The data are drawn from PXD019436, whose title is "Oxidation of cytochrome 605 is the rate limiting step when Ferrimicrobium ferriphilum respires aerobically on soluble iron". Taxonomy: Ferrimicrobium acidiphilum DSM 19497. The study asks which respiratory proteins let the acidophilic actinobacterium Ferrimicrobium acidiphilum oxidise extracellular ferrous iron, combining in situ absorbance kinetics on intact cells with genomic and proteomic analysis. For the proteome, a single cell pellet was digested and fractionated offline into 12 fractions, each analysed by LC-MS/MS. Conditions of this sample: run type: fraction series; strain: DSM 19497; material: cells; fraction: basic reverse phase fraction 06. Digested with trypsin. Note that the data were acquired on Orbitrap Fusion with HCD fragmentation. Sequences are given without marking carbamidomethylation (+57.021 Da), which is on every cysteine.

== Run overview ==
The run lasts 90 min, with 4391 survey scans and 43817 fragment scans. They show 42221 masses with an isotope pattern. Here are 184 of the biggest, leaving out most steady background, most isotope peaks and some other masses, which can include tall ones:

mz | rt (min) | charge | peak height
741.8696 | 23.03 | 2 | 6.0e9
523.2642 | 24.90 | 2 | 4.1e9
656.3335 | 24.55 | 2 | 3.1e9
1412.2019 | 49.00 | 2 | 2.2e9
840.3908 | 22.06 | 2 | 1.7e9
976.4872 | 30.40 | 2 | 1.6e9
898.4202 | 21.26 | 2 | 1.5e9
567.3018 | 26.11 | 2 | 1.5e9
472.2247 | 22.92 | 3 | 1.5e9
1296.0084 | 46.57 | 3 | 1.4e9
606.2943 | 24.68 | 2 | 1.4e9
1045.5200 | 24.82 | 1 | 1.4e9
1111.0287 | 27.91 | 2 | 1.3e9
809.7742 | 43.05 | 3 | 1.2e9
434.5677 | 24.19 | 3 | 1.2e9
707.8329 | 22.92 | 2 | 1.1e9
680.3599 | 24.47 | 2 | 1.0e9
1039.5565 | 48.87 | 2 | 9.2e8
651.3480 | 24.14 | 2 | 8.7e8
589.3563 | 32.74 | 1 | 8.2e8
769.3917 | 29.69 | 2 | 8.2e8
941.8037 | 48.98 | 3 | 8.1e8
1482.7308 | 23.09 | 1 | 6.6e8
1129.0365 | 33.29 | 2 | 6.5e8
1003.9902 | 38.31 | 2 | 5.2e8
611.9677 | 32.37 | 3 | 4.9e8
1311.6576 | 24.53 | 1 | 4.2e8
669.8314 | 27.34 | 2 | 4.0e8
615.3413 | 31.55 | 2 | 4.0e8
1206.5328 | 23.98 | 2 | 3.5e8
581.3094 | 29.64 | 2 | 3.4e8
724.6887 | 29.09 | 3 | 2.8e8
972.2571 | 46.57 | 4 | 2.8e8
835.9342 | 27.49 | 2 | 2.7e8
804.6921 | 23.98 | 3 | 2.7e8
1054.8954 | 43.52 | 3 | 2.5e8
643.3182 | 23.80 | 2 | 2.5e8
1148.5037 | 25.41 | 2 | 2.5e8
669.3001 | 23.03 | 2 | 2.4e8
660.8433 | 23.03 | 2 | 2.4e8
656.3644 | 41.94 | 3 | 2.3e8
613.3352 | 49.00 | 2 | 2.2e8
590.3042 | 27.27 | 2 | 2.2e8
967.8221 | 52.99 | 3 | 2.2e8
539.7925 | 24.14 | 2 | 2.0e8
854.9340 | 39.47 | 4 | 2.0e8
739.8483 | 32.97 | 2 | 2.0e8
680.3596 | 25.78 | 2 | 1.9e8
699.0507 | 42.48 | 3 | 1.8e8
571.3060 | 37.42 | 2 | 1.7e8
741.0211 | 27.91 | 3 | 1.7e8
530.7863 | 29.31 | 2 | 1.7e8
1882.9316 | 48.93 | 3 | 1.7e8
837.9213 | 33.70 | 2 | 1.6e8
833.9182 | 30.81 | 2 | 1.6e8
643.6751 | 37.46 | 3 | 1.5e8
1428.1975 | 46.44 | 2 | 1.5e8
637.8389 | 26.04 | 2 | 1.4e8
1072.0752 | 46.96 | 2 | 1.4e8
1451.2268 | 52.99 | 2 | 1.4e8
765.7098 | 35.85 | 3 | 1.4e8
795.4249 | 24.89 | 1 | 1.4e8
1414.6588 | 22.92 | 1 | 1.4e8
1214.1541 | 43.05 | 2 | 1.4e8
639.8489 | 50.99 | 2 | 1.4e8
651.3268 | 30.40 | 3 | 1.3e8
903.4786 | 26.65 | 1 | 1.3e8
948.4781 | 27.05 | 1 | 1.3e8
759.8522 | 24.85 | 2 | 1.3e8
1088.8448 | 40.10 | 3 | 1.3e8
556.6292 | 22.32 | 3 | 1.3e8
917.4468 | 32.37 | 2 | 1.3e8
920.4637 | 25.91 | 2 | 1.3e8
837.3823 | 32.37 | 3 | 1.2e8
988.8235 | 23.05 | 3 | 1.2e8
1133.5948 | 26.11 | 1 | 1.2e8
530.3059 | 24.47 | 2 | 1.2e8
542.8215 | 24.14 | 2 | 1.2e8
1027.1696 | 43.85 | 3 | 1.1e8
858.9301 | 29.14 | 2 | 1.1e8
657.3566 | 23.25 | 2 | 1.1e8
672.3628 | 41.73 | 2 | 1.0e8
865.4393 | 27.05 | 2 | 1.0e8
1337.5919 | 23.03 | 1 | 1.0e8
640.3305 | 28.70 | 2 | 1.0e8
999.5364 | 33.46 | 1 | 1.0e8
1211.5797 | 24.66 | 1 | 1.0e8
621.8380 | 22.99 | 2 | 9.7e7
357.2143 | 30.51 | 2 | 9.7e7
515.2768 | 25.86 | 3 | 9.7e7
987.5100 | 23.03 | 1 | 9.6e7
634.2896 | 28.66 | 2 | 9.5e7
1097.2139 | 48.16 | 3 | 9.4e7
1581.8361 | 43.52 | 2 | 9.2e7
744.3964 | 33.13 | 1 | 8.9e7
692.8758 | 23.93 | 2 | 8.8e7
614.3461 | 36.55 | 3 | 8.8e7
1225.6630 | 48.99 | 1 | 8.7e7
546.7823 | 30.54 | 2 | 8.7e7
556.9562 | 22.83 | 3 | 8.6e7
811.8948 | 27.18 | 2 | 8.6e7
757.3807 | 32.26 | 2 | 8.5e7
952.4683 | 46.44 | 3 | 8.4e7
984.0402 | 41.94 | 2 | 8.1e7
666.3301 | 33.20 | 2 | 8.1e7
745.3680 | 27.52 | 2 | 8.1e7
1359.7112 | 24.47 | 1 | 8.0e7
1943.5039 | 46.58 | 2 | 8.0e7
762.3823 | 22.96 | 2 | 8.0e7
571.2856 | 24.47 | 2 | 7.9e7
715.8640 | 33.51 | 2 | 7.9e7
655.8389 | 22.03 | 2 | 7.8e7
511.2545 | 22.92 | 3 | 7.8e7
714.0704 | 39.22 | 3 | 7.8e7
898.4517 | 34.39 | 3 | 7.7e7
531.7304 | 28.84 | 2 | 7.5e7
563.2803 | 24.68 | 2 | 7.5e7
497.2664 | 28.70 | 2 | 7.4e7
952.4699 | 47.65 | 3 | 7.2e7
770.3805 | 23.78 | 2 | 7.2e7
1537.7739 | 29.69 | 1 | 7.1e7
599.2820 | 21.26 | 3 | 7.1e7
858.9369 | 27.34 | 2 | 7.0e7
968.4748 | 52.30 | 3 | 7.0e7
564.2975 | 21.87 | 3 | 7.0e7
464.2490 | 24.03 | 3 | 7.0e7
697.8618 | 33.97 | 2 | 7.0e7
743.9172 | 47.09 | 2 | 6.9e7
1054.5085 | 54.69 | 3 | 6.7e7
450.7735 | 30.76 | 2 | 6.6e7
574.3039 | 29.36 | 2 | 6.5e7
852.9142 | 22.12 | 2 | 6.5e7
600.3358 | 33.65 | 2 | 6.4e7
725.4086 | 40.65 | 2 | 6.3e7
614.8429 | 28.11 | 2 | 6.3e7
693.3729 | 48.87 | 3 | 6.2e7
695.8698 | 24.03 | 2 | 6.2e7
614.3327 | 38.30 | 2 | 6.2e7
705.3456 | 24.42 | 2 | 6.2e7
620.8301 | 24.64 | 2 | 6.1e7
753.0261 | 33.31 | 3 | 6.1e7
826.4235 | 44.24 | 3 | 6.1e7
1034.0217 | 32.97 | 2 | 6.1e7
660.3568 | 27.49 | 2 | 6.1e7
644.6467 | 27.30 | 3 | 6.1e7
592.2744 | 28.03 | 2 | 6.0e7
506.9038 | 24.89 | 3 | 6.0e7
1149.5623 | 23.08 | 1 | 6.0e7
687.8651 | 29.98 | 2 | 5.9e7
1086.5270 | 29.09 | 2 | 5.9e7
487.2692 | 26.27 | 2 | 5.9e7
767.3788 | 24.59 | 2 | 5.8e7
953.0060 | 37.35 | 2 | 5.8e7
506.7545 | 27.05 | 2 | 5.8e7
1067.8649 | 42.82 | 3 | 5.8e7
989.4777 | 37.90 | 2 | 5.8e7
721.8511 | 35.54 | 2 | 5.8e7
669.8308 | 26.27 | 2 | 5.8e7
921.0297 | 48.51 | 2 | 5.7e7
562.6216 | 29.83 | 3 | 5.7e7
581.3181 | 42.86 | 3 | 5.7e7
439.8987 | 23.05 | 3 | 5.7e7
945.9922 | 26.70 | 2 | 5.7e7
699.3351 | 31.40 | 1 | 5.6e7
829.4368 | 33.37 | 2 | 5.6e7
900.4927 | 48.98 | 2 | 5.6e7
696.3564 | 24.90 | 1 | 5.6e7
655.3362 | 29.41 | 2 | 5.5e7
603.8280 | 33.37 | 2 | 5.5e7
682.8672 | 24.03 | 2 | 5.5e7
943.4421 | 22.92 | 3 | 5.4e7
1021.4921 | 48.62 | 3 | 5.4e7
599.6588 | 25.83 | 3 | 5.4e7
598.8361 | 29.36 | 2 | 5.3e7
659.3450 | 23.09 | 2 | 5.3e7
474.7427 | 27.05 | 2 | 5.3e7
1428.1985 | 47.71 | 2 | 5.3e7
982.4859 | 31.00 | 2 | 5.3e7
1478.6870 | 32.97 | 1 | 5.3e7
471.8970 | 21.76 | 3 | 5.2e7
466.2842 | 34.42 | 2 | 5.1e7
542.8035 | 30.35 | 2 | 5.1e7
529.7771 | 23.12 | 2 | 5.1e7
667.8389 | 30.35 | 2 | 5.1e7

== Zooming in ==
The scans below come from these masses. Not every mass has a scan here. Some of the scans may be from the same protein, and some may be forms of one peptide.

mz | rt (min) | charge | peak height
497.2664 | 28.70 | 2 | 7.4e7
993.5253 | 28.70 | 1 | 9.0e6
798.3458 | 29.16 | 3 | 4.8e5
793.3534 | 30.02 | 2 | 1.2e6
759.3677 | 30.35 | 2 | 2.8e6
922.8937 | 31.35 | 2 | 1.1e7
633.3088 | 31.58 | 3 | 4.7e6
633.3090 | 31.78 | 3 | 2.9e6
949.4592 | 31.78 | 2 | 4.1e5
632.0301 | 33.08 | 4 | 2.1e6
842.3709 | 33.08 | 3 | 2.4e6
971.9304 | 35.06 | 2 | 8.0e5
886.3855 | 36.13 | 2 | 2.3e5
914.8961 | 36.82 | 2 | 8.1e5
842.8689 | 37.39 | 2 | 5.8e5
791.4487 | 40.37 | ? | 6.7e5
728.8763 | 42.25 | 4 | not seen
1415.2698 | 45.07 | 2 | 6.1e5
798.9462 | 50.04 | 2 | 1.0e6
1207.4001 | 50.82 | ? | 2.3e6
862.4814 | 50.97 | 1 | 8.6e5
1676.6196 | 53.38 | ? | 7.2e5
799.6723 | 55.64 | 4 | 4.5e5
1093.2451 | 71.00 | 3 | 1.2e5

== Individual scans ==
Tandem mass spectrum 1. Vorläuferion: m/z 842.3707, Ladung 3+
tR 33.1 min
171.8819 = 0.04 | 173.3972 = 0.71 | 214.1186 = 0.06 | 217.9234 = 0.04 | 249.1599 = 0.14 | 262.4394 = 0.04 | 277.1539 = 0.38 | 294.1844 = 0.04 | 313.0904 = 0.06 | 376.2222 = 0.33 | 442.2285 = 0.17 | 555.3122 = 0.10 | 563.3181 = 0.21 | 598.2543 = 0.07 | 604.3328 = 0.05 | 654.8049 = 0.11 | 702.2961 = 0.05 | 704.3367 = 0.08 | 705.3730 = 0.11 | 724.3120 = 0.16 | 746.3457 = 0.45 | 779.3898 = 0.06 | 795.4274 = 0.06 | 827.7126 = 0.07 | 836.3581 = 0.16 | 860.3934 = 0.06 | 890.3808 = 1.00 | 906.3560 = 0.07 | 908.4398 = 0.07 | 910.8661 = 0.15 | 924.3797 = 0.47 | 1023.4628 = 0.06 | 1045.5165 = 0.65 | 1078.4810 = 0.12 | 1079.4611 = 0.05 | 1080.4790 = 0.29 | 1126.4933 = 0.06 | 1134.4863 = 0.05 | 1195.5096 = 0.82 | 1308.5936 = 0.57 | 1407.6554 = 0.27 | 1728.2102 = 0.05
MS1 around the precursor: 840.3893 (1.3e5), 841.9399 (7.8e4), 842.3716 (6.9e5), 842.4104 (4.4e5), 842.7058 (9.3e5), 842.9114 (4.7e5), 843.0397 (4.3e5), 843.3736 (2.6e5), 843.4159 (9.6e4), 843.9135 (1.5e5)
Peaks accounted for: 705.37 is y6, 1078.48 is y9, 890.38 is y14++, 1134.49 is y18++, 746.35 is b6, 724.31 is b11++, 910.87 is b14++, 836.36 is precursor-H2O+++
What it could be:
1) RTPFEDWRDEDEEDTSGWVR (prob. 0.60)
From: NADH-quinone oxidoreductase subunit I (nqo9, A0A0D8FXH4), if the peptide is right

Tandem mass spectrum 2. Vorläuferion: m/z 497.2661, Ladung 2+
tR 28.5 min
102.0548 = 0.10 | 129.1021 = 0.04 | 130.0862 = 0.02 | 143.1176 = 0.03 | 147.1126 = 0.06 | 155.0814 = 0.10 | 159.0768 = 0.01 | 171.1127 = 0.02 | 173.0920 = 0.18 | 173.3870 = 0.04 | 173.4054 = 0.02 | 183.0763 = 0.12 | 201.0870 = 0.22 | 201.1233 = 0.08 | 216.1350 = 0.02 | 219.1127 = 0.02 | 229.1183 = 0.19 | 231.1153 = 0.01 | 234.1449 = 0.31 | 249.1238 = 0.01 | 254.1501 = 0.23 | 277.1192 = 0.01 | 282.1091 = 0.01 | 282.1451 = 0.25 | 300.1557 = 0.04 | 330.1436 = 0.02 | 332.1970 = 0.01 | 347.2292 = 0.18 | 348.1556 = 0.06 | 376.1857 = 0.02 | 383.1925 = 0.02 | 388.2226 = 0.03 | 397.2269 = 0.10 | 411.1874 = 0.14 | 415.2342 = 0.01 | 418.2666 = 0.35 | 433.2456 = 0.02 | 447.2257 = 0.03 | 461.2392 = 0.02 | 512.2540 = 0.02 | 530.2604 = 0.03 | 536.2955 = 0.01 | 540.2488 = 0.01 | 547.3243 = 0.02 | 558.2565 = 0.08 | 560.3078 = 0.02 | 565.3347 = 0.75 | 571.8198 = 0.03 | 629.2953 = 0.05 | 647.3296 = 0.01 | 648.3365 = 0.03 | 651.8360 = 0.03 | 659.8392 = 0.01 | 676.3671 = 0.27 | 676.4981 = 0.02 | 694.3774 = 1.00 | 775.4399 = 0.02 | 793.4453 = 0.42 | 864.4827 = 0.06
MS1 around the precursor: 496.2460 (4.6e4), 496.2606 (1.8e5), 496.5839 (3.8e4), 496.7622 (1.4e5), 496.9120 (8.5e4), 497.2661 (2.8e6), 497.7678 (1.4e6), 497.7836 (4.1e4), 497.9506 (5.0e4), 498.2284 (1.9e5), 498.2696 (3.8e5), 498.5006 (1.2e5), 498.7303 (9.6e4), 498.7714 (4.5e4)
Peaks accounted for: 147.11 is y1, 234.14 is y2, 347.23 is y3, 418.27 is y4, 565.33 is y5, 694.38 is y6, 793.45 is y7, 397.23 is y7++, 864.48 is y8, 201.09 is b2, 300.16 is b3, 129.10 is y1-H2O, 130.09 is y1-NH3, 216.14 is y2-H2O, 201.12 is y4-NH3++, 547.32 is y5-H2O, 676.37 is y6-H2O, 775.44 is y7-H2O, 388.22 is y7-H2O++, 183.08 is b2-H2O, 282.15 is b3-H2O, 411.19 is b4-H2O, 558.26 is b5-H2O, 629.30 is b6-H2O, 102.05 is a1, 173.09 is a2, 143.12 is int(AV-CO), 171.11 is int(AV), 219.11 is int(FA), 229.12 is int(VE), 249.12 is int(EF-CO), 277.12 is int(EF), 330.14 is int(EFA-H2O), 332.20 is int(FAL), 348.16 is int(EFA), 376.19 is int(VEF), 447.23 is int(AVEF), 461.24 is int(EFAL)
What it could be:
1) EAVEFALSK (prob. 0.99)
From: Membrane transport protein mmpL8 (mmpL8, A0A0D8FY34)

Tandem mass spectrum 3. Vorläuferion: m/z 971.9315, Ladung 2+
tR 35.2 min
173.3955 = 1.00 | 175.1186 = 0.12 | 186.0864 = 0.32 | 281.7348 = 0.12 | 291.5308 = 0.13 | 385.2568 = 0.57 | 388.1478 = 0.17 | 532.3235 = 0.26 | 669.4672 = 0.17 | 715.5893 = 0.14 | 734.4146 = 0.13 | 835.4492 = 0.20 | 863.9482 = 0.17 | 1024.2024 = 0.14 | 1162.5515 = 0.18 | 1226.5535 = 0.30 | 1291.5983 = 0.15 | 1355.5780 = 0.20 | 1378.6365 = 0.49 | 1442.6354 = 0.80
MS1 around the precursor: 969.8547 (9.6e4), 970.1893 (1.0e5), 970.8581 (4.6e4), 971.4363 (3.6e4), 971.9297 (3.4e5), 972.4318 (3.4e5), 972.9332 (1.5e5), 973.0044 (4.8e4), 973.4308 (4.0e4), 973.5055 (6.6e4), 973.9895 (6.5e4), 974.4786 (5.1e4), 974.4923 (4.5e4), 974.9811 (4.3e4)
Peaks accounted for: 175.12 is y1, 385.26 is y3, 532.32 is y4, 734.41 is y6, 835.45 is y7, 1226.55 is y10, 1355.58 is y11, 1442.64 is y12, 186.09 is b2, 388.15 is b4, 1162.55 is y10-CH4SO, 1291.60 is y11-CH4SO, 1378.64 is y12-CH4SO
What it could be:
1) GQSDISEDEM[Oxidation]TAMFPLR (prob. 0.98)
From: NADH-quinone oxidoreductase subunit I (nqo9, A0A0D8FXH4)

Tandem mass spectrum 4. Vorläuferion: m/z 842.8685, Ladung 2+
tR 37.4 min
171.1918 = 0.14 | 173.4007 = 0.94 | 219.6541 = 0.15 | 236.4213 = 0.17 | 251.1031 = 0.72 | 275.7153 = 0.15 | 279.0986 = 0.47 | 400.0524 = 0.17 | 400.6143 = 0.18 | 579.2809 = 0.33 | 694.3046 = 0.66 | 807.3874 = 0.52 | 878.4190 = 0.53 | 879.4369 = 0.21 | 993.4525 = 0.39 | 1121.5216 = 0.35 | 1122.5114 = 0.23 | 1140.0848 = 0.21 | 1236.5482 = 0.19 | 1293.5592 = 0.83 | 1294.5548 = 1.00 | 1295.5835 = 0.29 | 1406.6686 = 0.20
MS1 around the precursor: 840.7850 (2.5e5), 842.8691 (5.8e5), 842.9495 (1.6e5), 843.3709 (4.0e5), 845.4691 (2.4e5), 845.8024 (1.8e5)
Peaks accounted for: 579.28 is y4, 694.30 is y5, 807.39 is y6, 878.42 is y7, 993.45 is y8, 1121.52 is y9, 1236.55 is y10, 1293.56 is y11, 279.10 is b2, 251.10 is a2, 1294.55 is y11 13C
What it could be:
1) DYLGDQDAIDIMCR (prob. 0.99)
From: Succinate dehydrogenase flavoprotein subunit (sdhA, A0A0D8FVX5)

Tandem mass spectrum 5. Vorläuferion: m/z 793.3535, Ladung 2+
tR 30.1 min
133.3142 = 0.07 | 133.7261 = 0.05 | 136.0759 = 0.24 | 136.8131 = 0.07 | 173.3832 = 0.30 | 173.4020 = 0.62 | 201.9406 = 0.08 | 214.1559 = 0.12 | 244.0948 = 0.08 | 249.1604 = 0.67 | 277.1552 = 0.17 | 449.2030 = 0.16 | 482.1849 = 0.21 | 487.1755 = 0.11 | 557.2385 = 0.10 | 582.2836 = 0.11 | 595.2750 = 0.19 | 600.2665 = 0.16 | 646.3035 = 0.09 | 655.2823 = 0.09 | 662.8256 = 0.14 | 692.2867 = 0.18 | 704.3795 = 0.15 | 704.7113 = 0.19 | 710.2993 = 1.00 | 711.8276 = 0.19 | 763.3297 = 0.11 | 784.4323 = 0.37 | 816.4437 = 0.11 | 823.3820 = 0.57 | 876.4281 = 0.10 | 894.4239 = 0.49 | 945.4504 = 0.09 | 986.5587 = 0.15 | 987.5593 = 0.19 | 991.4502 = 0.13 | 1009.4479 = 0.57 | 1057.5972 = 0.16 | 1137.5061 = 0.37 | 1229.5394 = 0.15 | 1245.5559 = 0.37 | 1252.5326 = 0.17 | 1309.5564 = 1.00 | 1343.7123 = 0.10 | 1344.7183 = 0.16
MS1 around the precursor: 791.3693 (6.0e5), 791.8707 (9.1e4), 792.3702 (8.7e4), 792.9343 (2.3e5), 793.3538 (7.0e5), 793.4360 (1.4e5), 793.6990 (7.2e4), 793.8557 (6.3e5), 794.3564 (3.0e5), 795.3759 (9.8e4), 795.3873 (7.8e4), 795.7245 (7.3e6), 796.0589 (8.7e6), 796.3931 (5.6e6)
Compared with scan 4, this peptide measures about 99.03 Da lighter. Moved by the same mass: that scan's y5 to 595.28 (y4 here), y8 to 894.42 (y7 here), y10 to 1137.51 (y9 here).
Peaks accounted for: 482.18 is y3, 595.28 is y4, 710.30 is y5, 823.38 is y6, 894.42 is y7, 1009.45 is y8, 1137.51 is y9, 1252.53 is y10, 1309.56 is y11, 655.28 is y11++, 711.83 is y12++, 277.16 is b2, 449.20 is b4, 692.29 is b6, 763.33 is b7, 991.45 is b9, 646.30 is y5-CH4SO, 945.45 is y8-CH4SO, 1245.56 is y11-CH4SO, 249.16 is a2, 244.09 is int(DQ), 136.08 is Y immonium
What it could be:
1) YLGDQDAIDIM[Oxidation]CR (prob. 0.99)
From: Succinate dehydrogenase flavoprotein subunit (sdhA, A0A0D8FVX5)

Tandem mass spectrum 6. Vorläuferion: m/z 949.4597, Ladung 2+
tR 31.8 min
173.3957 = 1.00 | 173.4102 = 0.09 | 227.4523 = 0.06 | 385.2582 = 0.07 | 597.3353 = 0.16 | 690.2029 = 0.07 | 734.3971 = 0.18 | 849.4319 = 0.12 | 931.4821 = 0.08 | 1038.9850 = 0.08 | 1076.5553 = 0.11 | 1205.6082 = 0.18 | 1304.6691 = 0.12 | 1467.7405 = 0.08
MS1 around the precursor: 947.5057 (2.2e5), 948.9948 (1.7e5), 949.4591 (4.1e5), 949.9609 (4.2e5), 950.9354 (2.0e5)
Peaks accounted for: 385.26 is y3, 597.34 is y5, 734.40 is y6, 849.43 is y7, 1076.56 is y9, 1205.61 is y10, 1304.67 is y11, 1467.74 is y12, 931.48 is y8-NH3
What it could be:
1) AMVEYVQ[Deamidated]QVDHPDLPR (prob. 0.95)
From: Succinate dehydrogenase flavoprotein subunit (sdhA, A0A0D8FVX5)

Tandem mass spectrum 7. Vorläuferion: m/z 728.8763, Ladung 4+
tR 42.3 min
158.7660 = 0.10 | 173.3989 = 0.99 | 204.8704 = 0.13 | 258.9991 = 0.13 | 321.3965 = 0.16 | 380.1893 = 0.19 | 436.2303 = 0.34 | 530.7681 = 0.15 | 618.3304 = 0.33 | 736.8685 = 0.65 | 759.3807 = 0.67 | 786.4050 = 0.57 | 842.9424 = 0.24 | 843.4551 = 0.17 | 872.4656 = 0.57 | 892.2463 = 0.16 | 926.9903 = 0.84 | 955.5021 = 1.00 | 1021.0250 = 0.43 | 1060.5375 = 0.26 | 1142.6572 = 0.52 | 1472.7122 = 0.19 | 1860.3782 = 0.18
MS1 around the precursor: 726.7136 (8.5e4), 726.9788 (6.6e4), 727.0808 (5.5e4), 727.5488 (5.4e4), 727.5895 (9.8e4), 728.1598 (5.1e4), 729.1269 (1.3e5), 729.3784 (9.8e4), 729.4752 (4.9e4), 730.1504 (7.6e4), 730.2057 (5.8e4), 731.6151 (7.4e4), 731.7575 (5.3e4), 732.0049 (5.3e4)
Peaks accounted for: 1472.71 is y14, 736.87 is y14++, 786.41 is y15++, 842.94 is y16++, 926.99 is y18++, 618.33 is y18+++, 955.50 is y19++, 1021.03 is y20++, 436.23 is b4, 759.38 is b7, 380.19 is b7++, 872.47 is b8, 1060.54 is b10, 530.77 is b10++
What it could be:
1) NHALPPEIMGPAIVFLASNASHGINGER (prob. 0.90)
From: Gluconate 5-dehydrogenase (gno, A0A0D8FTQ0)

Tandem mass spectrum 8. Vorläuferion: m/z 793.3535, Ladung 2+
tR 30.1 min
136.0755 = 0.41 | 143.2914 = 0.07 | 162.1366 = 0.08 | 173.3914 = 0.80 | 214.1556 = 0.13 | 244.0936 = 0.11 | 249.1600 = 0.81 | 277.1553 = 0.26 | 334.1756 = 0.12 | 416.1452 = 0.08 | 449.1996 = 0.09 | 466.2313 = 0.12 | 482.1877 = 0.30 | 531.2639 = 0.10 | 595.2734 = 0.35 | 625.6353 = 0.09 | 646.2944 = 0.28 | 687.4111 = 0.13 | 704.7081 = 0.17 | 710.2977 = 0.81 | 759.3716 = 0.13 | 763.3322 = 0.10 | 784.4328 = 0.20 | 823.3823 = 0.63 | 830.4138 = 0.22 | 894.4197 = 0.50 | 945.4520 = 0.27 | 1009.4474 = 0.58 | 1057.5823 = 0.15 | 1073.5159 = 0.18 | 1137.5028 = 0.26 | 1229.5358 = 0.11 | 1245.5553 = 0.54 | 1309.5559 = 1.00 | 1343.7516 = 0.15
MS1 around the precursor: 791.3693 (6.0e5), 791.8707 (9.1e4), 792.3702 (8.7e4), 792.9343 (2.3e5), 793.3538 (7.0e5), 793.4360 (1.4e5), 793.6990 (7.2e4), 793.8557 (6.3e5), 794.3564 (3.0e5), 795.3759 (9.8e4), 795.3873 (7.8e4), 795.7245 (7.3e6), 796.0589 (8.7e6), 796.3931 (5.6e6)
Same precursor as scan 5 and at about the same time. Shared peaks include scan 5's y3, y4, y5, y6, y7, y8, y9 and y11.
Peaks accounted for: 482.19 is y3, 595.27 is y4, 710.30 is y5, 823.38 is y6, 894.42 is y7, 1009.45 is y8, 1137.50 is y9, 1309.56 is y11, 277.16 is b2, 334.18 is b3, 449.20 is b4, 763.33 is b7, 945.45 is y8-CH4SO, 1245.56 is y11-CH4SO, 249.16 is a2, 244.09 is int(DQ), 416.15 is int(GDQD), 136.08 is Y immonium
What it could be:
1) YLGDQDAIDIM[Oxidation]CR (prob. 0.99)
From: Succinate dehydrogenase flavoprotein subunit (sdhA, A0A0D8FVX5)

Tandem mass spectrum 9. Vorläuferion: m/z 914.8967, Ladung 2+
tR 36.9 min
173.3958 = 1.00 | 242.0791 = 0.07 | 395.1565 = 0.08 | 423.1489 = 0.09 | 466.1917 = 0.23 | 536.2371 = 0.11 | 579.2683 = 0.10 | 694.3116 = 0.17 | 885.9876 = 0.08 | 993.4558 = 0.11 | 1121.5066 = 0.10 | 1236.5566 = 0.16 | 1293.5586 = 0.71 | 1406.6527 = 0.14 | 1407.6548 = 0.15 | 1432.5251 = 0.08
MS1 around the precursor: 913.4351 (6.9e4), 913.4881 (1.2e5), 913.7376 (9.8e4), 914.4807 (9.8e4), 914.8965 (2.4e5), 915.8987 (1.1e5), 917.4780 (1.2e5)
Relative to scan 4, the neutral mass is about 144.06 Da heavier. The peaks in common include scan 4's y4, y5, y8, y9, y10 and y11. Moved by the same mass: scan 4's b2 to 423.15 (b4 here).
Peaks accounted for: 466.19 is y3, 579.27 is y4, 694.31 is y5, 993.46 is y8, 1121.51 is y9, 1236.56 is y10, 1293.56 is y11, 1406.65 is y12, 423.15 is b4, 536.24 is b5, 242.08 is b3-H2O, 395.16 is a4, 1407.65 is y12 13C
What it could be:
1) GSDYLGDQDAIDIMCR (prob. 0.99)
From: Succinate dehydrogenase flavoprotein subunit (sdhA, A0A0D8FVX5)

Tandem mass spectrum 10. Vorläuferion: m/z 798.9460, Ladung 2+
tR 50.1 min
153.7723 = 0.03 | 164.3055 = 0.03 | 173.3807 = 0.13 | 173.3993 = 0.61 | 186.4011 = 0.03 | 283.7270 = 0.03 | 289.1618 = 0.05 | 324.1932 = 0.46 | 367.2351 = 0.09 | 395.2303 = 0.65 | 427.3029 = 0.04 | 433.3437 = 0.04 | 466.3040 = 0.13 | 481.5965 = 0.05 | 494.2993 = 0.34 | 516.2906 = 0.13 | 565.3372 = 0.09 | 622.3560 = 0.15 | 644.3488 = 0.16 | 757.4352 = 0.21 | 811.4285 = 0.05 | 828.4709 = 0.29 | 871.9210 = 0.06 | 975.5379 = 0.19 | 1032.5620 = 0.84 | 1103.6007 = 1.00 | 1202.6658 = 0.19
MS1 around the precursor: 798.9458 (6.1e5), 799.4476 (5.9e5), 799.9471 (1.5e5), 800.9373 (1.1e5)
Peaks accounted for: 395.23 is y3, 494.30 is y4, 1103.60 is b11, 1202.67 is b12
What it could be:
1) [Acetyl]-MGILSGLGGFKVTFK (prob. 0.60)
From: NADH-quinone oxidoreductase subunit I (nqo9, A0A0D8FXH4), if the peptide is right

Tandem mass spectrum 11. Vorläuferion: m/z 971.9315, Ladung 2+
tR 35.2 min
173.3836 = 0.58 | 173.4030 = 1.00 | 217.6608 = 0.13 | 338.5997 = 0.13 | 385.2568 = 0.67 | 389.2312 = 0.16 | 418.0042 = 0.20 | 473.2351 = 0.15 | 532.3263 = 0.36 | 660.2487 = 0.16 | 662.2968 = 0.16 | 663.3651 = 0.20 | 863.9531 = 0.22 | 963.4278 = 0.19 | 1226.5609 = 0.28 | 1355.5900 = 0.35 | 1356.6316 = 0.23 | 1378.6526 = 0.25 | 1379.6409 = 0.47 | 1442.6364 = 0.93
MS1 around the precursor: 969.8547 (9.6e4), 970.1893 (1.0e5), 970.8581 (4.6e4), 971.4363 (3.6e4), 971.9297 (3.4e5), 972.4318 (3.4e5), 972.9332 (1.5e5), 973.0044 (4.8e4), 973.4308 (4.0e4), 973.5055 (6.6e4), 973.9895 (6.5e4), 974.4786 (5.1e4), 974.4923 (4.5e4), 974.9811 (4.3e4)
The same precursor as scan 3 and at about the same time. Shared peaks include scan 3's y3, y4, y10, y11 and y12.
Peaks accounted for: 385.26 is y3, 532.33 is y4, 663.37 is y5, 1226.56 is y10, 1355.59 is y11, 1442.64 is y12, 963.43 is precursor-NH3++
What it could be:
1) GQSDISEDEM[Oxidation]TAMFPLR (prob. 0.90)
From: NADH-quinone oxidoreductase subunit I (nqo9, A0A0D8FXH4)

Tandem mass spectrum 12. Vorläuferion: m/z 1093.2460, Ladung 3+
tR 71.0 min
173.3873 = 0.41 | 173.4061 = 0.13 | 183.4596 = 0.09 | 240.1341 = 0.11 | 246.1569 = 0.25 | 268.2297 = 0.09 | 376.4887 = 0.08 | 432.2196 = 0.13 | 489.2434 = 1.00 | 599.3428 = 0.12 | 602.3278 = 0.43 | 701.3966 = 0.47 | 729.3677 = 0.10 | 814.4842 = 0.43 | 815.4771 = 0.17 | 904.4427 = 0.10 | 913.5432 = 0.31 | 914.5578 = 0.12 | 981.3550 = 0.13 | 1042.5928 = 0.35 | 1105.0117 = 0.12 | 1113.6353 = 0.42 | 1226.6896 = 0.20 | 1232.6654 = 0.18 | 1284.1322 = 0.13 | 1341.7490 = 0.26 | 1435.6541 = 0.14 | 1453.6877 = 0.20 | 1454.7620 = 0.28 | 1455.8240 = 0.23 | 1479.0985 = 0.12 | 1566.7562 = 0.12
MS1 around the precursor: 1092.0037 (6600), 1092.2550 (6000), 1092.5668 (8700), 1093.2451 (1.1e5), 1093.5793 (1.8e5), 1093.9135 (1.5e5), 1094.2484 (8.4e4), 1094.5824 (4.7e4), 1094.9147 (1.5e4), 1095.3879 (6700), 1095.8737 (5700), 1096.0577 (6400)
Peaks accounted for: 246.16 is y2, 432.22 is y4, 489.24 is y5, 602.33 is y6, 701.40 is y7, 814.48 is y8, 913.54 is y9, 1042.59 is y10, 1113.64 is y11, 1226.69 is y12, 1341.75 is y13, 1453.69 is b13, 1566.76 is b14, 1232.67 is y24-NH3++, 240.13 is b3-H2O, 1435.65 is b13-H2O
What it could be:
1) GSIFNYDLTEALELGSLLDIAEVLVLGADAR (prob. 0.90)
From: Succinate dehydrogenase flavoprotein subunit (sdhA, A0A0D8FVX5)

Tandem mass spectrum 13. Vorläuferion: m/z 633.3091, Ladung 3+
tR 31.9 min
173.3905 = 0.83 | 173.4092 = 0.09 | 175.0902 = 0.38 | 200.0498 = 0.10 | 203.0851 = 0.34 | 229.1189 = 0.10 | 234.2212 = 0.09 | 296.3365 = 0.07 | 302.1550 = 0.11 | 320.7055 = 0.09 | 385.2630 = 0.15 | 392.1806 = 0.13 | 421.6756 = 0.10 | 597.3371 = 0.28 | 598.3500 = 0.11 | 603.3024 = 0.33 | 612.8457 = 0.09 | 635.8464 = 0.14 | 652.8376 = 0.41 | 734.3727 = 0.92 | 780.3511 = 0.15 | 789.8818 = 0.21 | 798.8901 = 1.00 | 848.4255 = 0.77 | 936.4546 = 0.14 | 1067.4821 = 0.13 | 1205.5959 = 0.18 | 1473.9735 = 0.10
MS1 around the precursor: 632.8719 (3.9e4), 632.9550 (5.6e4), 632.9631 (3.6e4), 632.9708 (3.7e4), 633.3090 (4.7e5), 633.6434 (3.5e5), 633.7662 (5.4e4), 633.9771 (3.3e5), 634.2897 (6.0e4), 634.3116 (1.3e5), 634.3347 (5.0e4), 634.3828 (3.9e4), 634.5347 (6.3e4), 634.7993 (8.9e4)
Peaks accounted for: 597.34 is y5, 1205.60 is y10, 603.30 is y10++, 652.84 is y11++, 734.37 is y12++, 798.89 is y13++, 848.43 is y14++, 203.09 is b2, 302.16 is b3, 789.88 is y13-H2O++, 175.09 is a2, 229.12 is int(VE), 392.18 is int(VEY)
What it could be:
1) AMVEYVQ[Deamidated]QVDHPDLPR (prob. 0.50)
2) AMVEYVQQ[Deamidated]VDHPDLPR (prob. 0.35)
Too few site-determining ions to place the modification firmly.
From: Succinate dehydrogenase flavoprotein subunit (sdhA, A0A0D8FVX5)

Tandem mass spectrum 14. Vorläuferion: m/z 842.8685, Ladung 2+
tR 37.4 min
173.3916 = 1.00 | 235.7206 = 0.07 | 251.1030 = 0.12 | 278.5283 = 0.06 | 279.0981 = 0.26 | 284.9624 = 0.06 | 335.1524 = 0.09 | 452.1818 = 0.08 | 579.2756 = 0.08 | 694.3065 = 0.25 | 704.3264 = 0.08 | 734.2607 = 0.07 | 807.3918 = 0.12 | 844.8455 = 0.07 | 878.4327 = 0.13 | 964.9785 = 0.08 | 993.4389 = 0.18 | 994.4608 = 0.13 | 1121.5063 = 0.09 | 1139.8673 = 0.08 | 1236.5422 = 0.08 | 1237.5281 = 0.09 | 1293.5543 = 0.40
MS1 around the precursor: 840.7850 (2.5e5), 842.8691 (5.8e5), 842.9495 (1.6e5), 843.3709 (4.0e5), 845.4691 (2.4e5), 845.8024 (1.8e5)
The same precursor as scan 4 and at about the same time. The peaks in common include that scan's y4, y5, y6, y7, y8, y9, y10 and y11.
Peaks accounted for: 335.15 is y2, 579.28 is y4, 694.31 is y5, 807.39 is y6, 878.43 is y7, 993.44 is y8, 1121.51 is y9, 1236.54 is y10, 1293.55 is y11, 279.10 is b2, 251.10 is a2
What it could be:
1) DYLGDQDAIDIMCR (prob. 0.99)
From: Succinate dehydrogenase flavoprotein subunit (sdhA, A0A0D8FVX5)

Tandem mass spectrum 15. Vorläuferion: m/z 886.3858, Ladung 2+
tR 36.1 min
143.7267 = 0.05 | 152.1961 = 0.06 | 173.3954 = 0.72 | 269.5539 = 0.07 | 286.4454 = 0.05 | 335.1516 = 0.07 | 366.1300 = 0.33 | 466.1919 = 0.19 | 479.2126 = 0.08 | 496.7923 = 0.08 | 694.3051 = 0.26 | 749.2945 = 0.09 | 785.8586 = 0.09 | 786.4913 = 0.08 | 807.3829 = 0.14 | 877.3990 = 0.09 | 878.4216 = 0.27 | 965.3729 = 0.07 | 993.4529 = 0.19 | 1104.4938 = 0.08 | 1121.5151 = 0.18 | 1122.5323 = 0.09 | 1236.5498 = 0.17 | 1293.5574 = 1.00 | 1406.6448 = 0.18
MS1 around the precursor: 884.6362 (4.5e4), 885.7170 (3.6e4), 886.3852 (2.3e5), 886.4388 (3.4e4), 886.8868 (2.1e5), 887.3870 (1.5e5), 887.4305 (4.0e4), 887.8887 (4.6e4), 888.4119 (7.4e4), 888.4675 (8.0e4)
Against scan 9, this peptide measures about 57.02 Da lighter. The peaks in common include scan 9's y3, y5, y8, y9, y10, y11 and y12. Shifted by that mass: scan 9's b4 to 366.13 (b3 here), b5 to 479.21 (b4 here).
Peaks accounted for: 335.15 is y2, 466.19 is y3, 694.31 is y5, 807.38 is y6, 878.42 is y7, 993.45 is y8, 1121.52 is y9, 1236.55 is y10, 1293.56 is y11, 1406.64 is y12, 366.13 is b3, 479.21 is b4, 965.37 is b9, 1104.49 is y9-NH3
What it could be:
1) SDYLGDQDAIDIMCR (prob. 0.99)
From: Succinate dehydrogenase flavoprotein subunit (sdhA, A0A0D8FVX5)

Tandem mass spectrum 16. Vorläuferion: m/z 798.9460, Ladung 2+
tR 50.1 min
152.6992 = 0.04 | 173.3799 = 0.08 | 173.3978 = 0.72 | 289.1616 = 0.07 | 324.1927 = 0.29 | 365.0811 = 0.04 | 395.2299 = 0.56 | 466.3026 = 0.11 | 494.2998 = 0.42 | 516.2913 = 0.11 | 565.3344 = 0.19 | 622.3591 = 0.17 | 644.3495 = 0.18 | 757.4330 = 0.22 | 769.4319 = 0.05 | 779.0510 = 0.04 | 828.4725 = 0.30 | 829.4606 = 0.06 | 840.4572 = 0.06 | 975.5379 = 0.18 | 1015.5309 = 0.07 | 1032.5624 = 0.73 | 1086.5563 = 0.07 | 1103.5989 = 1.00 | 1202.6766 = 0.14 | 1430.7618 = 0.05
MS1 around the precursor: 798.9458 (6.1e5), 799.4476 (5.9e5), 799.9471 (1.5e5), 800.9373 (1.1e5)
Peaks accounted for: 395.23 is y3, 494.30 is y4, 1103.60 is b11, 1202.68 is b12, 1086.56 is b11-NH3
What it could be:
1) [Acetyl]-MGILSGLGGFKVTFK (prob. 0.60)
From: NADH-quinone oxidoreductase subunit I (nqo9, A0A0D8FXH4), if the peptide is right

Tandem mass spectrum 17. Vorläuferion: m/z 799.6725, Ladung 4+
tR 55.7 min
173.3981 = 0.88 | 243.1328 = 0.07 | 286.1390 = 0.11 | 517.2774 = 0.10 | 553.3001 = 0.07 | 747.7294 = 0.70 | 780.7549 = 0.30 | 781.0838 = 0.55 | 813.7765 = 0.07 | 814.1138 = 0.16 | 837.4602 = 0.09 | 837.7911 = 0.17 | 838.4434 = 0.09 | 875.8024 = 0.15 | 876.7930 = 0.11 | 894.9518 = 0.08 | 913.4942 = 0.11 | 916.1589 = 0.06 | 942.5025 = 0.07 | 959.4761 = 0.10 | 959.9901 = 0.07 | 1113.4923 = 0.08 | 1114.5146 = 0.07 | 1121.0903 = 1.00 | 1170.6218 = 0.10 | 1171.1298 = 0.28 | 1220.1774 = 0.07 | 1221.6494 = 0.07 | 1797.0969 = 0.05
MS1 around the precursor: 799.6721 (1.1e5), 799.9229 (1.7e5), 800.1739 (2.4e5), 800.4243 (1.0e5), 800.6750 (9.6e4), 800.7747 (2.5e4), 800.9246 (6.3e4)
Peaks accounted for: 517.28 is y5, 1113.49 is y11, 894.95 is y18++, 959.48 is y19++, 1121.09 is y22++, 747.73 is y22+++, 1170.62 is y23++, 780.75 is y23+++, 1220.18 is y24++, 813.78 is y24+++, 837.46 is y25+++, 875.80 is y26+++, 913.49 is y27+++, 942.50 is y28+++, 553.30 is b6-H2O, 838.44 is b9-H2O, 286.14 is int(DAV), 781.08 is y23+++ 13C, 814.11 is y24+++ 13C, 837.79 is y25+++ 13C
What it could be:
1) GAIESLDAVVPLLEHALGLLAGGDTEHPASSR (prob. 0.90)
From: Molybdopterin adenylyltransferase (mog, A0A0D8FT89)

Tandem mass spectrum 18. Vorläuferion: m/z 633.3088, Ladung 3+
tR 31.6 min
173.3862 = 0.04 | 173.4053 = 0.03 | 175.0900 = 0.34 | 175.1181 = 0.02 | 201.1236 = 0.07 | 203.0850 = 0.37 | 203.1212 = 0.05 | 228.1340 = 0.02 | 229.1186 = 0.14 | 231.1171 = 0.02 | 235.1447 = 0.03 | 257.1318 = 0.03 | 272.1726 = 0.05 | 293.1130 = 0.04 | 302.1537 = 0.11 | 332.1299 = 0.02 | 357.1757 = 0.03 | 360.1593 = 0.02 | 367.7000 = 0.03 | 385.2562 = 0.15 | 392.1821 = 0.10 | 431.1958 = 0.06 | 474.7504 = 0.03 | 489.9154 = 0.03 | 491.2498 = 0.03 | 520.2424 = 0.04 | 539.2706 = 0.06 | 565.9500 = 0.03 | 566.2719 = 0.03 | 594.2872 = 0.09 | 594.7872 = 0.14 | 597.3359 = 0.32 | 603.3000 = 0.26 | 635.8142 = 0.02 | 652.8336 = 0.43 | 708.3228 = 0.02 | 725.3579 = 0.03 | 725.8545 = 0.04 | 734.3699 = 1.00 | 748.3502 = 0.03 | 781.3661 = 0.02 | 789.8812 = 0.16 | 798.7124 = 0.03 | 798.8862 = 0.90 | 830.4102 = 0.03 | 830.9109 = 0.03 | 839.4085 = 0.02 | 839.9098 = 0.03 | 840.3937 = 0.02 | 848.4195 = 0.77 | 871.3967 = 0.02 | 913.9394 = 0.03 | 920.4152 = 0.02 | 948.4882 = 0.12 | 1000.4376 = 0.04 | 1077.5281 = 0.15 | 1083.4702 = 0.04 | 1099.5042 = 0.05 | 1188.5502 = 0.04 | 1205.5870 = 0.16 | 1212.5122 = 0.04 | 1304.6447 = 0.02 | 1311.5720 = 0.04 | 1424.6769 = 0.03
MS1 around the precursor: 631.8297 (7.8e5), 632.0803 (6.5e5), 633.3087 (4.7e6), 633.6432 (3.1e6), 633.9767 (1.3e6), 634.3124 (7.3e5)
The same neutral mass as scan 6, in a different charge state and at about the same time. A modification may sit on another residue here, which would move the fragments between the two sites. The peaks in common include that scan's y3, y5 and y10.
Peaks accounted for: 175.12 is y1, 272.17 is y2, 385.26 is y3, 597.34 is y5, 367.70 is y6++, 948.49 is y8, 474.75 is y8++, 1077.53 is y9, 539.27 is y9++, 1205.59 is y10, 603.30 is y10++, 652.83 is y11++, 734.37 is y12++, 798.89 is y13++, 848.42 is y14++, 565.95 is y14+++, 913.94 is y15++, 203.09 is b2, 302.15 is b3, 431.20 is b4, 594.29 is y10-H2O++, 594.79 is y10-NH3++, 725.36 is y12-H2O++, 725.85 is y12-NH3++, 789.88 is y13-H2O++, 839.41 is y14-H2O++, 839.91 is y14-NH3++, 175.09 is a2, 201.12 is int(VE-CO), 203.12 is int(MV-CO), 228.13 is int(VQ), 229.12 is int(VE), 231.12 is int(MV), 293.11 is int(EY), 357.18 is int(VQQ[Deamidated]), 360.16 is int(MVE), 392.18 is int(VEY), 491.25 is int(VEYV), 520.24 is int(EYVQ)
What it could be:
1) AMVEYVQQ[Deamidated]VDHPDLPR (prob. 0.99)
From: Succinate dehydrogenase flavoprotein subunit (sdhA, A0A0D8FVX5)

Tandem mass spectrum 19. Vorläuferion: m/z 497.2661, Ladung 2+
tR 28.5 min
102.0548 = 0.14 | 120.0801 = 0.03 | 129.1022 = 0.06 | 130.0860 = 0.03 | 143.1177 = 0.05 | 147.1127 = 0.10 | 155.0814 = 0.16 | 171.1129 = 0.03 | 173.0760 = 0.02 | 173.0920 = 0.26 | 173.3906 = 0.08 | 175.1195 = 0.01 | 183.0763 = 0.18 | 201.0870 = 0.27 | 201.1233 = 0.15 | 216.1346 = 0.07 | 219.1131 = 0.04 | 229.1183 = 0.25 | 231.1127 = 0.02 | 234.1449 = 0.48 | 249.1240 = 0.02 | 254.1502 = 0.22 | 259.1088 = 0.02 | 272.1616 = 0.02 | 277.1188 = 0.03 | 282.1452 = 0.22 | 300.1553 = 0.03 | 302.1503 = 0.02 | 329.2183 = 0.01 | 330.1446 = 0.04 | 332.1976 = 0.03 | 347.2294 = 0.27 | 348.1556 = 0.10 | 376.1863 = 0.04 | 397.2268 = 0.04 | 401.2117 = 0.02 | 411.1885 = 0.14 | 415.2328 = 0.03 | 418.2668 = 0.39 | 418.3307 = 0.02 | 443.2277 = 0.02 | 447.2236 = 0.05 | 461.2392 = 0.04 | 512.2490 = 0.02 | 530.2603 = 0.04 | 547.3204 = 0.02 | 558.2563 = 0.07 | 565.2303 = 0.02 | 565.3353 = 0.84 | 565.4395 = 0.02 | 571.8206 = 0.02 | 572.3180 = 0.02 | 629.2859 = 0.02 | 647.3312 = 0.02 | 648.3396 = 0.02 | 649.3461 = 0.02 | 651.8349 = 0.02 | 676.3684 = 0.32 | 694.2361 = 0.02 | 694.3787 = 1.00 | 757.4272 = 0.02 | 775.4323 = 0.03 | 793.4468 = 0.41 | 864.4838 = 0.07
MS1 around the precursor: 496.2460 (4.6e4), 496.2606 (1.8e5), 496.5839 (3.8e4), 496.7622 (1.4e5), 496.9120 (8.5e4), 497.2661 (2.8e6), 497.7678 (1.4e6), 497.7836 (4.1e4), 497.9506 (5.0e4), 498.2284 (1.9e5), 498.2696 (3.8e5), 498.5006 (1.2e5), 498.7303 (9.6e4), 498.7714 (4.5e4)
The same precursor as scan 2 and at about the same time. Shared peaks include that scan's y2, y3, y4, y5, y6, y7, y7++ and y8.
Peaks accounted for: 147.11 is y1, 234.14 is y2, 347.23 is y3, 418.27 is y4, 565.34 is y5, 694.38 is y6, 793.45 is y7, 397.23 is y7++, 864.48 is y8, 201.09 is b2, 300.16 is b3, 129.10 is y1-H2O, 130.09 is y1-NH3, 216.13 is y2-H2O, 329.22 is y3-H2O, 201.12 is y4-NH3++, 547.32 is y5-H2O, 676.37 is y6-H2O, 775.43 is y7-H2O, 183.08 is b2-H2O, 282.15 is b3-H2O, 411.19 is b4-H2O, 558.26 is b5-H2O, 102.05 is a1, 173.09 is a2, 272.16 is a3, 143.12 is int(AV-CO), 171.11 is int(AV), 219.11 is int(FA), 229.12 is int(VE), 249.12 is int(EF-CO), 259.11 is int(EF-H2O), 277.12 is int(EF), 330.14 is int(EFA-H2O), 332.20 is int(FAL), 348.16 is int(EFA), 376.19 is int(VEF), 447.22 is int(AVEF), 461.24 is int(EFAL), 120.08 is F immonium
What it could be:
1) EAVEFALSK (prob. 0.99)
From: Membrane transport protein mmpL8 (mmpL8, A0A0D8FY34)

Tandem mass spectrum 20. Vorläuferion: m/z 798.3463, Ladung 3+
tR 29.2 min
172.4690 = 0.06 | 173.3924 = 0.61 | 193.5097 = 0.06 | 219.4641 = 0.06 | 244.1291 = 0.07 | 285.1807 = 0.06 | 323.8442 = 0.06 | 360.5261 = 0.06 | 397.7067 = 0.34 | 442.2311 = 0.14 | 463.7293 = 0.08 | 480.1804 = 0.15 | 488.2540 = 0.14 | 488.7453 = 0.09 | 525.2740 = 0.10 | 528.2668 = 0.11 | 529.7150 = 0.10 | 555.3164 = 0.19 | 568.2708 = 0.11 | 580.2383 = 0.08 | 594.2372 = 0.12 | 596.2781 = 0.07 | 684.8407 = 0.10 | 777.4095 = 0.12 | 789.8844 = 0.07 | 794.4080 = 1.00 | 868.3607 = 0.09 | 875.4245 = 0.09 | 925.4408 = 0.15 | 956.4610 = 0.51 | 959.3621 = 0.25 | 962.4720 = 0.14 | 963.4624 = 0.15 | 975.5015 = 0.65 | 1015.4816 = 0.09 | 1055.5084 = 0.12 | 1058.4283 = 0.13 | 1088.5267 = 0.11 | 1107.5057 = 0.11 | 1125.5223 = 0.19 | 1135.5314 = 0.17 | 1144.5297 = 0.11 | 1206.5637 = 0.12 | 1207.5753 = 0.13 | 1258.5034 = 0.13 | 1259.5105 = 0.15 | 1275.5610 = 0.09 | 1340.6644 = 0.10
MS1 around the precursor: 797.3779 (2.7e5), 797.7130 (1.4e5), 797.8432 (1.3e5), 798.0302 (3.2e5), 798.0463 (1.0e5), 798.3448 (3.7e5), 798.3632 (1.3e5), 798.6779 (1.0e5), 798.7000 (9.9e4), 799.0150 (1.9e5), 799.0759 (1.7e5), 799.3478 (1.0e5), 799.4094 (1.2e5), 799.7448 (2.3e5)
Peaks accounted for: 975.50 is y9, 488.25 is y9++, 1135.53 is y10, 568.27 is y10++, 1206.56 is y11, 959.36 is b7, 480.18 is b7++, 1058.43 is b8, 529.72 is b8++, 594.24 is b9++, 1258.50 is b10, 1207.58 is y11 13C, 1259.51 is b10 13C
What it could be:
1) CIHCDLCVEACPTEAITESK (prob. 0.90)
From: NADH-quinone oxidoreductase subunit I (nqo9, A0A0D8FXH4)

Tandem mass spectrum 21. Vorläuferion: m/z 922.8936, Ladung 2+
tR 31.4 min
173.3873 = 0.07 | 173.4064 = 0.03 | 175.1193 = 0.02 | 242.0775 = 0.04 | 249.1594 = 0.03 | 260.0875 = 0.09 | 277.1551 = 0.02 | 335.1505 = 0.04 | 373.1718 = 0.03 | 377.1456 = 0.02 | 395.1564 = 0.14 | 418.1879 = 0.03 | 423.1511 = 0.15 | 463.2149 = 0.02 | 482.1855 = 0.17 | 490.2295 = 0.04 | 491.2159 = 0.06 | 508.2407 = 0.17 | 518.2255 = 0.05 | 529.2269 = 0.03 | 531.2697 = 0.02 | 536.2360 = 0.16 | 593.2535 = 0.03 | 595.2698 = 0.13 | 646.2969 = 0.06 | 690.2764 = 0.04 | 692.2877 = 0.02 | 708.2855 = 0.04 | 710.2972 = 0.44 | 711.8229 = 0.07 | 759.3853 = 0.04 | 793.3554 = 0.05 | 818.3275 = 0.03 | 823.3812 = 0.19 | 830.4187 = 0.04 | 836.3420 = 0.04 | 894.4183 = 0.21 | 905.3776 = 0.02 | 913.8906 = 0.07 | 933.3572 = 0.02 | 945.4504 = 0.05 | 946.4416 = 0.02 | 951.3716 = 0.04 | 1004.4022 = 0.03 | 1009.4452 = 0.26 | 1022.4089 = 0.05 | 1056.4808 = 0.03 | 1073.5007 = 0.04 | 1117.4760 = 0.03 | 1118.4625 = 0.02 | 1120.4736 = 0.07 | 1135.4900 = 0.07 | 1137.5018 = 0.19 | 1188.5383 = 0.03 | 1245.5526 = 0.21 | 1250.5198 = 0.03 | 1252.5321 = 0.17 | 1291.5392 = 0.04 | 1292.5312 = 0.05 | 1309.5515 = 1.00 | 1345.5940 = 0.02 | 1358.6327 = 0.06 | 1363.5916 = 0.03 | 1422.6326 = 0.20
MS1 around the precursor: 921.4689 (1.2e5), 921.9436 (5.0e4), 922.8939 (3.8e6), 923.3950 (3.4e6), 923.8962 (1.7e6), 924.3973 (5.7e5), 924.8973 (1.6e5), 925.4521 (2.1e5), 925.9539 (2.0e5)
Relative to scan 9, the neutral mass is about 15.99 Da heavier. Recurring here: scan 9's b4 and b5. Moved by the same mass: scan 9's y3 to 482.19, y4 to 595.27, y5 to 710.30, y8 to 1009.45, y9 to 1137.50.
Peaks accounted for: 175.12 is y1, 335.15 is y2, 482.19 is y3, 595.27 is y4, 710.30 is y5, 823.38 is y6, 894.42 is y7, 1009.45 is y8, 1137.50 is y9, 1252.53 is y10, 1309.55 is y11, 1422.63 is y12, 711.82 is y12++, 793.36 is y13++, 260.09 is b3, 423.15 is b4, 536.24 is b5, 593.25 is b6, 708.29 is b7, 836.34 is b8, 951.37 is b9, 1022.41 is b10, 1135.49 is b11, 1250.52 is b12, 1363.59 is b13, 418.19 is y3-CH4SO, 531.27 is y4-CH4SO, 646.30 is y5-CH4SO, 692.29 is y5-H2O, 759.39 is y6-CH4SO, 830.42 is y7-CH4SO, 945.45 is y8-CH4SO, 1073.50 is y9-CH4SO, 1120.47 is y9-NH3, 1188.54 is y10-CH4SO, 1245.55 is y11-CH4SO, 1291.54 is y11-H2O, 1292.53 is y11-NH3, 1358.63 is y12-CH4SO, 242.08 is b3-H2O, 518.23 is b5-H2O, 690.28 is b7-H2O, 818.33 is b8-H2O, 933.36 is b9-H2O, 1004.40 is b10-H2O, 1117.48 is b11-H2O, 1118.46 is b11-NH3, 1345.59 is b13-H2O, 395.16 is a4, 508.24 is a5, 913.89 is precursor-H2O++, 249.16 is int(YL-CO), 277.16 is int(YL)
What it could be:
1) GSDYLGDQDAIDIM[Oxidation]CR (prob. 0.99)
From: Succinate dehydrogenase flavoprotein subunit (sdhA, A0A0D8FVX5)

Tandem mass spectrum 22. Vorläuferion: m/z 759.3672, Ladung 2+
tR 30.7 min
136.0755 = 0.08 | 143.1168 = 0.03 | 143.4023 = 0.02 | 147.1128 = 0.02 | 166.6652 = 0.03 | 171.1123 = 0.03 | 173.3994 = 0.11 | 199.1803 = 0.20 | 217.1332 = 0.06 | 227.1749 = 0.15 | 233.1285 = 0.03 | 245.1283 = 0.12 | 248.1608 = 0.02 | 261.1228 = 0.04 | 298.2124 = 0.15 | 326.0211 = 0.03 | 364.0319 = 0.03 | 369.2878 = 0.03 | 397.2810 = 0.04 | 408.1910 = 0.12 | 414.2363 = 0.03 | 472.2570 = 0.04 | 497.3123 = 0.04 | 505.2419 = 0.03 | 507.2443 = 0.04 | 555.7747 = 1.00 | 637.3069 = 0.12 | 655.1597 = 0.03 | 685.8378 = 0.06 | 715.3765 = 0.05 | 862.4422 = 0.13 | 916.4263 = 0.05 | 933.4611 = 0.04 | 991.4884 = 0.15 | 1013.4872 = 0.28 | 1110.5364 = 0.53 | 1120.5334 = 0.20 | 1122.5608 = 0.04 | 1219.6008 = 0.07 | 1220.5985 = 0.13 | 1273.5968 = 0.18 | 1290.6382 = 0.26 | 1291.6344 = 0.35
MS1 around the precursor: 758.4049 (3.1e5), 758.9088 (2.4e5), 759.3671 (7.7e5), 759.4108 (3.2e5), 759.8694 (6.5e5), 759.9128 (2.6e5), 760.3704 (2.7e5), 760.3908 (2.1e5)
Peaks accounted for: 472.26 is y4, 916.43 is y8, 1013.49 is y9, 507.24 is y9++, 1110.54 is y10, 555.77 is y10++, 1273.60 is y11, 637.31 is y11++, 685.84 is y12++, 245.13 is b2, 408.19 is b3, 505.24 is b4, 217.13 is a2, 233.13 is int(PY-CO), 261.12 is int(PY), 136.08 is Y immonium
What it could be:
1) FPYPPSEVEEAPR (prob. 0.99)
From: histidine kinase (pdtaS, A0A0D8FSW1)
Further peaks fit a co-eluting peptide: IIAVEEGDTIEVTK (2+, m/z 758.91): 147.11 is y1, 227.17 is b2, 248.16 is y2, 298.21 is b3, 397.28 is b4, 991.49 is y9, 1120.53 is y10, 1219.60 is y11, 1290.64 is y12

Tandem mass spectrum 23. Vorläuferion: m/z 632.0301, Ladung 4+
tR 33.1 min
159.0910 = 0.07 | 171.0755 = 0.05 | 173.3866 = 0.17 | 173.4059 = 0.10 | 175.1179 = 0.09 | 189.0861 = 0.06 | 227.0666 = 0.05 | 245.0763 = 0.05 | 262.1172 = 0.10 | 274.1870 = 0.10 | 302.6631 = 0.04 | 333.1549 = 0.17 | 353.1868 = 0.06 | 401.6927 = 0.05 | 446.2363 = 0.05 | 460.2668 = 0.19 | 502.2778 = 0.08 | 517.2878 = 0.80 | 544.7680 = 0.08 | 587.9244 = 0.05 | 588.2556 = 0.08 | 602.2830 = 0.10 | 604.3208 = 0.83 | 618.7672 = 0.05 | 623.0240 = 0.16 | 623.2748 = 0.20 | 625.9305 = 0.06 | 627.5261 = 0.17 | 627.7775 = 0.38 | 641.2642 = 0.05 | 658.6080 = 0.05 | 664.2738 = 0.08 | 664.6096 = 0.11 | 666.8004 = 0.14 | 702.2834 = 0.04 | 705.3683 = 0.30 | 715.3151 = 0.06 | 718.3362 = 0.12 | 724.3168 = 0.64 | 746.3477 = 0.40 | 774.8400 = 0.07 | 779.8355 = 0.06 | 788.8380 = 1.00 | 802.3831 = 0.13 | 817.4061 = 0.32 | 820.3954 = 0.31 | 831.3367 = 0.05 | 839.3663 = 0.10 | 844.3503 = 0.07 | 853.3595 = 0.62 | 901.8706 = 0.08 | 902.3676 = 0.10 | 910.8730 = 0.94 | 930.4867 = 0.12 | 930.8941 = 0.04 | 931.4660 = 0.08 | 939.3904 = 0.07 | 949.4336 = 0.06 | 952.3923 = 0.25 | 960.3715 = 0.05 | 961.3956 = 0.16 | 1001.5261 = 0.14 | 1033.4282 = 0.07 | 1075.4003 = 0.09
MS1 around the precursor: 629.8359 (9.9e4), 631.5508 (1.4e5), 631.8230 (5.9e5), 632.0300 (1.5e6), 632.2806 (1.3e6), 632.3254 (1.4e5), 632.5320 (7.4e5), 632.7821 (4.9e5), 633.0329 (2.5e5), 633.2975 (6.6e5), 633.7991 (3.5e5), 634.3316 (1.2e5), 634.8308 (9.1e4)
Peaks accounted for: 175.12 is y1, 274.19 is y2, 460.27 is y3, 517.29 is y4, 604.32 is y5, 302.66 is y5++, 705.37 is y6, 353.19 is y6++, 820.40 is y7, 949.43 is y8, 502.28 is b4, 746.35 is b6, 544.77 is b8++, 602.28 is b9++, 666.80 is b10++, 724.32 is b11++, 788.84 is b12++, 853.36 is b13++, 910.87 is b14++, 961.40 is b15++, 641.26 is b15+++, 1033.43 is b17++, 802.38 is y7-H2O, 401.69 is y7-H2O++, 588.26 is y10-H2O++, 939.39 is y15-NH3++, 715.32 is b11-H2O++, 779.84 is b12-H2O++, 844.35 is b13-H2O++, 901.87 is b14-H2O++, 902.37 is b14-NH3++, 952.39 is b15-H2O++, 627.53 is precursor-H2O++++, 627.78 is precursor-NH3++++, 171.08 is int(TS-H2O), 189.09 is int(TS), 227.07 is int(ED-H2O), 245.08 is int(ED), 159.09 is W immonium
What it could be:
1) RTPFEDWRDEDEEDTSGWVR (prob. 0.99)
From: NADH-quinone oxidoreductase subunit I (nqo9, A0A0D8FXH4)
Further peaks fit a co-eluting peptide: FNAIVDDIEAR (2+, m/z 631.82): 262.12 is b2, 333.15 is b3, 718.34 is y6, 817.41 is y7, 930.49 is y8, 1001.53 is y9

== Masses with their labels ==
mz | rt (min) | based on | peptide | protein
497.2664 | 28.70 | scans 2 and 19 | EAVEFALSK | mmpL8
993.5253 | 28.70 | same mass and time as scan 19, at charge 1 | EAVEFALSK | mmpL8
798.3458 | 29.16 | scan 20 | CIHCDLCVEACPTEAITESK | nqo9
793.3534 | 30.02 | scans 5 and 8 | YLGDQDAIDIM[Oxidation]CR | sdhA
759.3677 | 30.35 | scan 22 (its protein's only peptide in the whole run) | FPYPPSEVEEAPR | pdtaS (rests on one peptide)
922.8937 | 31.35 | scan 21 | GSDYLGDQDAIDIM[Oxidation]CR | sdhA
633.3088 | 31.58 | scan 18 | AMVEYVQQ[Deamidated]VDHPDLPR | sdhA
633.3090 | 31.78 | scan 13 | AMVEYVQ[Deamidated]QVDHPDLPR (site uncertain) | sdhA
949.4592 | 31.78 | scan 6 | AMVEYVQ[Deamidated]QVDHPDLPR | sdhA
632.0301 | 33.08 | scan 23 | RTPFEDWRDEDEEDTSGWVR | nqo9
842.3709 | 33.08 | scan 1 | RTPFEDWRDEDEEDTSGWVR (uncertain) | nqo9, if the peptide is right
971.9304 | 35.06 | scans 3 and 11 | GQSDISEDEM[Oxidation]TAMFPLR | nqo9
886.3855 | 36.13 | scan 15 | SDYLGDQDAIDIMCR | sdhA
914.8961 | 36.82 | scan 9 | GSDYLGDQDAIDIMCR | sdhA
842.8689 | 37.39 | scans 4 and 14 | DYLGDQDAIDIMCR | sdhA
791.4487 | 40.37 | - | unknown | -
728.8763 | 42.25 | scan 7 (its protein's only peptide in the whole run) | NHALPPEIMGPAIVFLASNASHGINGER | gno (rests on one peptide)
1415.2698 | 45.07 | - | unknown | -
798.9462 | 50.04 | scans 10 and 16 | [Acetyl]-MGILSGLGGFKVTFK (uncertain) | nqo9, if the peptide is right
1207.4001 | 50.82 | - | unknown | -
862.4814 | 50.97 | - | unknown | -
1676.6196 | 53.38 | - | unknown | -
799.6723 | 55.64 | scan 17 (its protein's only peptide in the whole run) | GAIESLDAVVPLLEHALGLLAGGDTEHPASSR | mog (rests on one peptide)
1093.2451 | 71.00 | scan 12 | GSIFNYDLTEALELGSLLDIAEVLVLGADAR | sdhA

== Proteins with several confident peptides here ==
- Scans 3, 11, 20 and 23: 3 peptides of NADH-quinone oxidoreductase subunit I (nqo9, A0A0D8FXH4). These scans cover residues 98-117, 146-165 and 195-211 of its 227 residues. Scans 1, 10 and 16 may belong here too.
- Scans 4, 5, 6, 8, 9, 12, 13, 14, 15, 18 and 21: 6 peptides of Succinate dehydrogenase flavoprotein subunit (sdhA, A0A0D8FVX5). These scans cover residues 74-89, 416-431 and 500-530 of its 583 residues.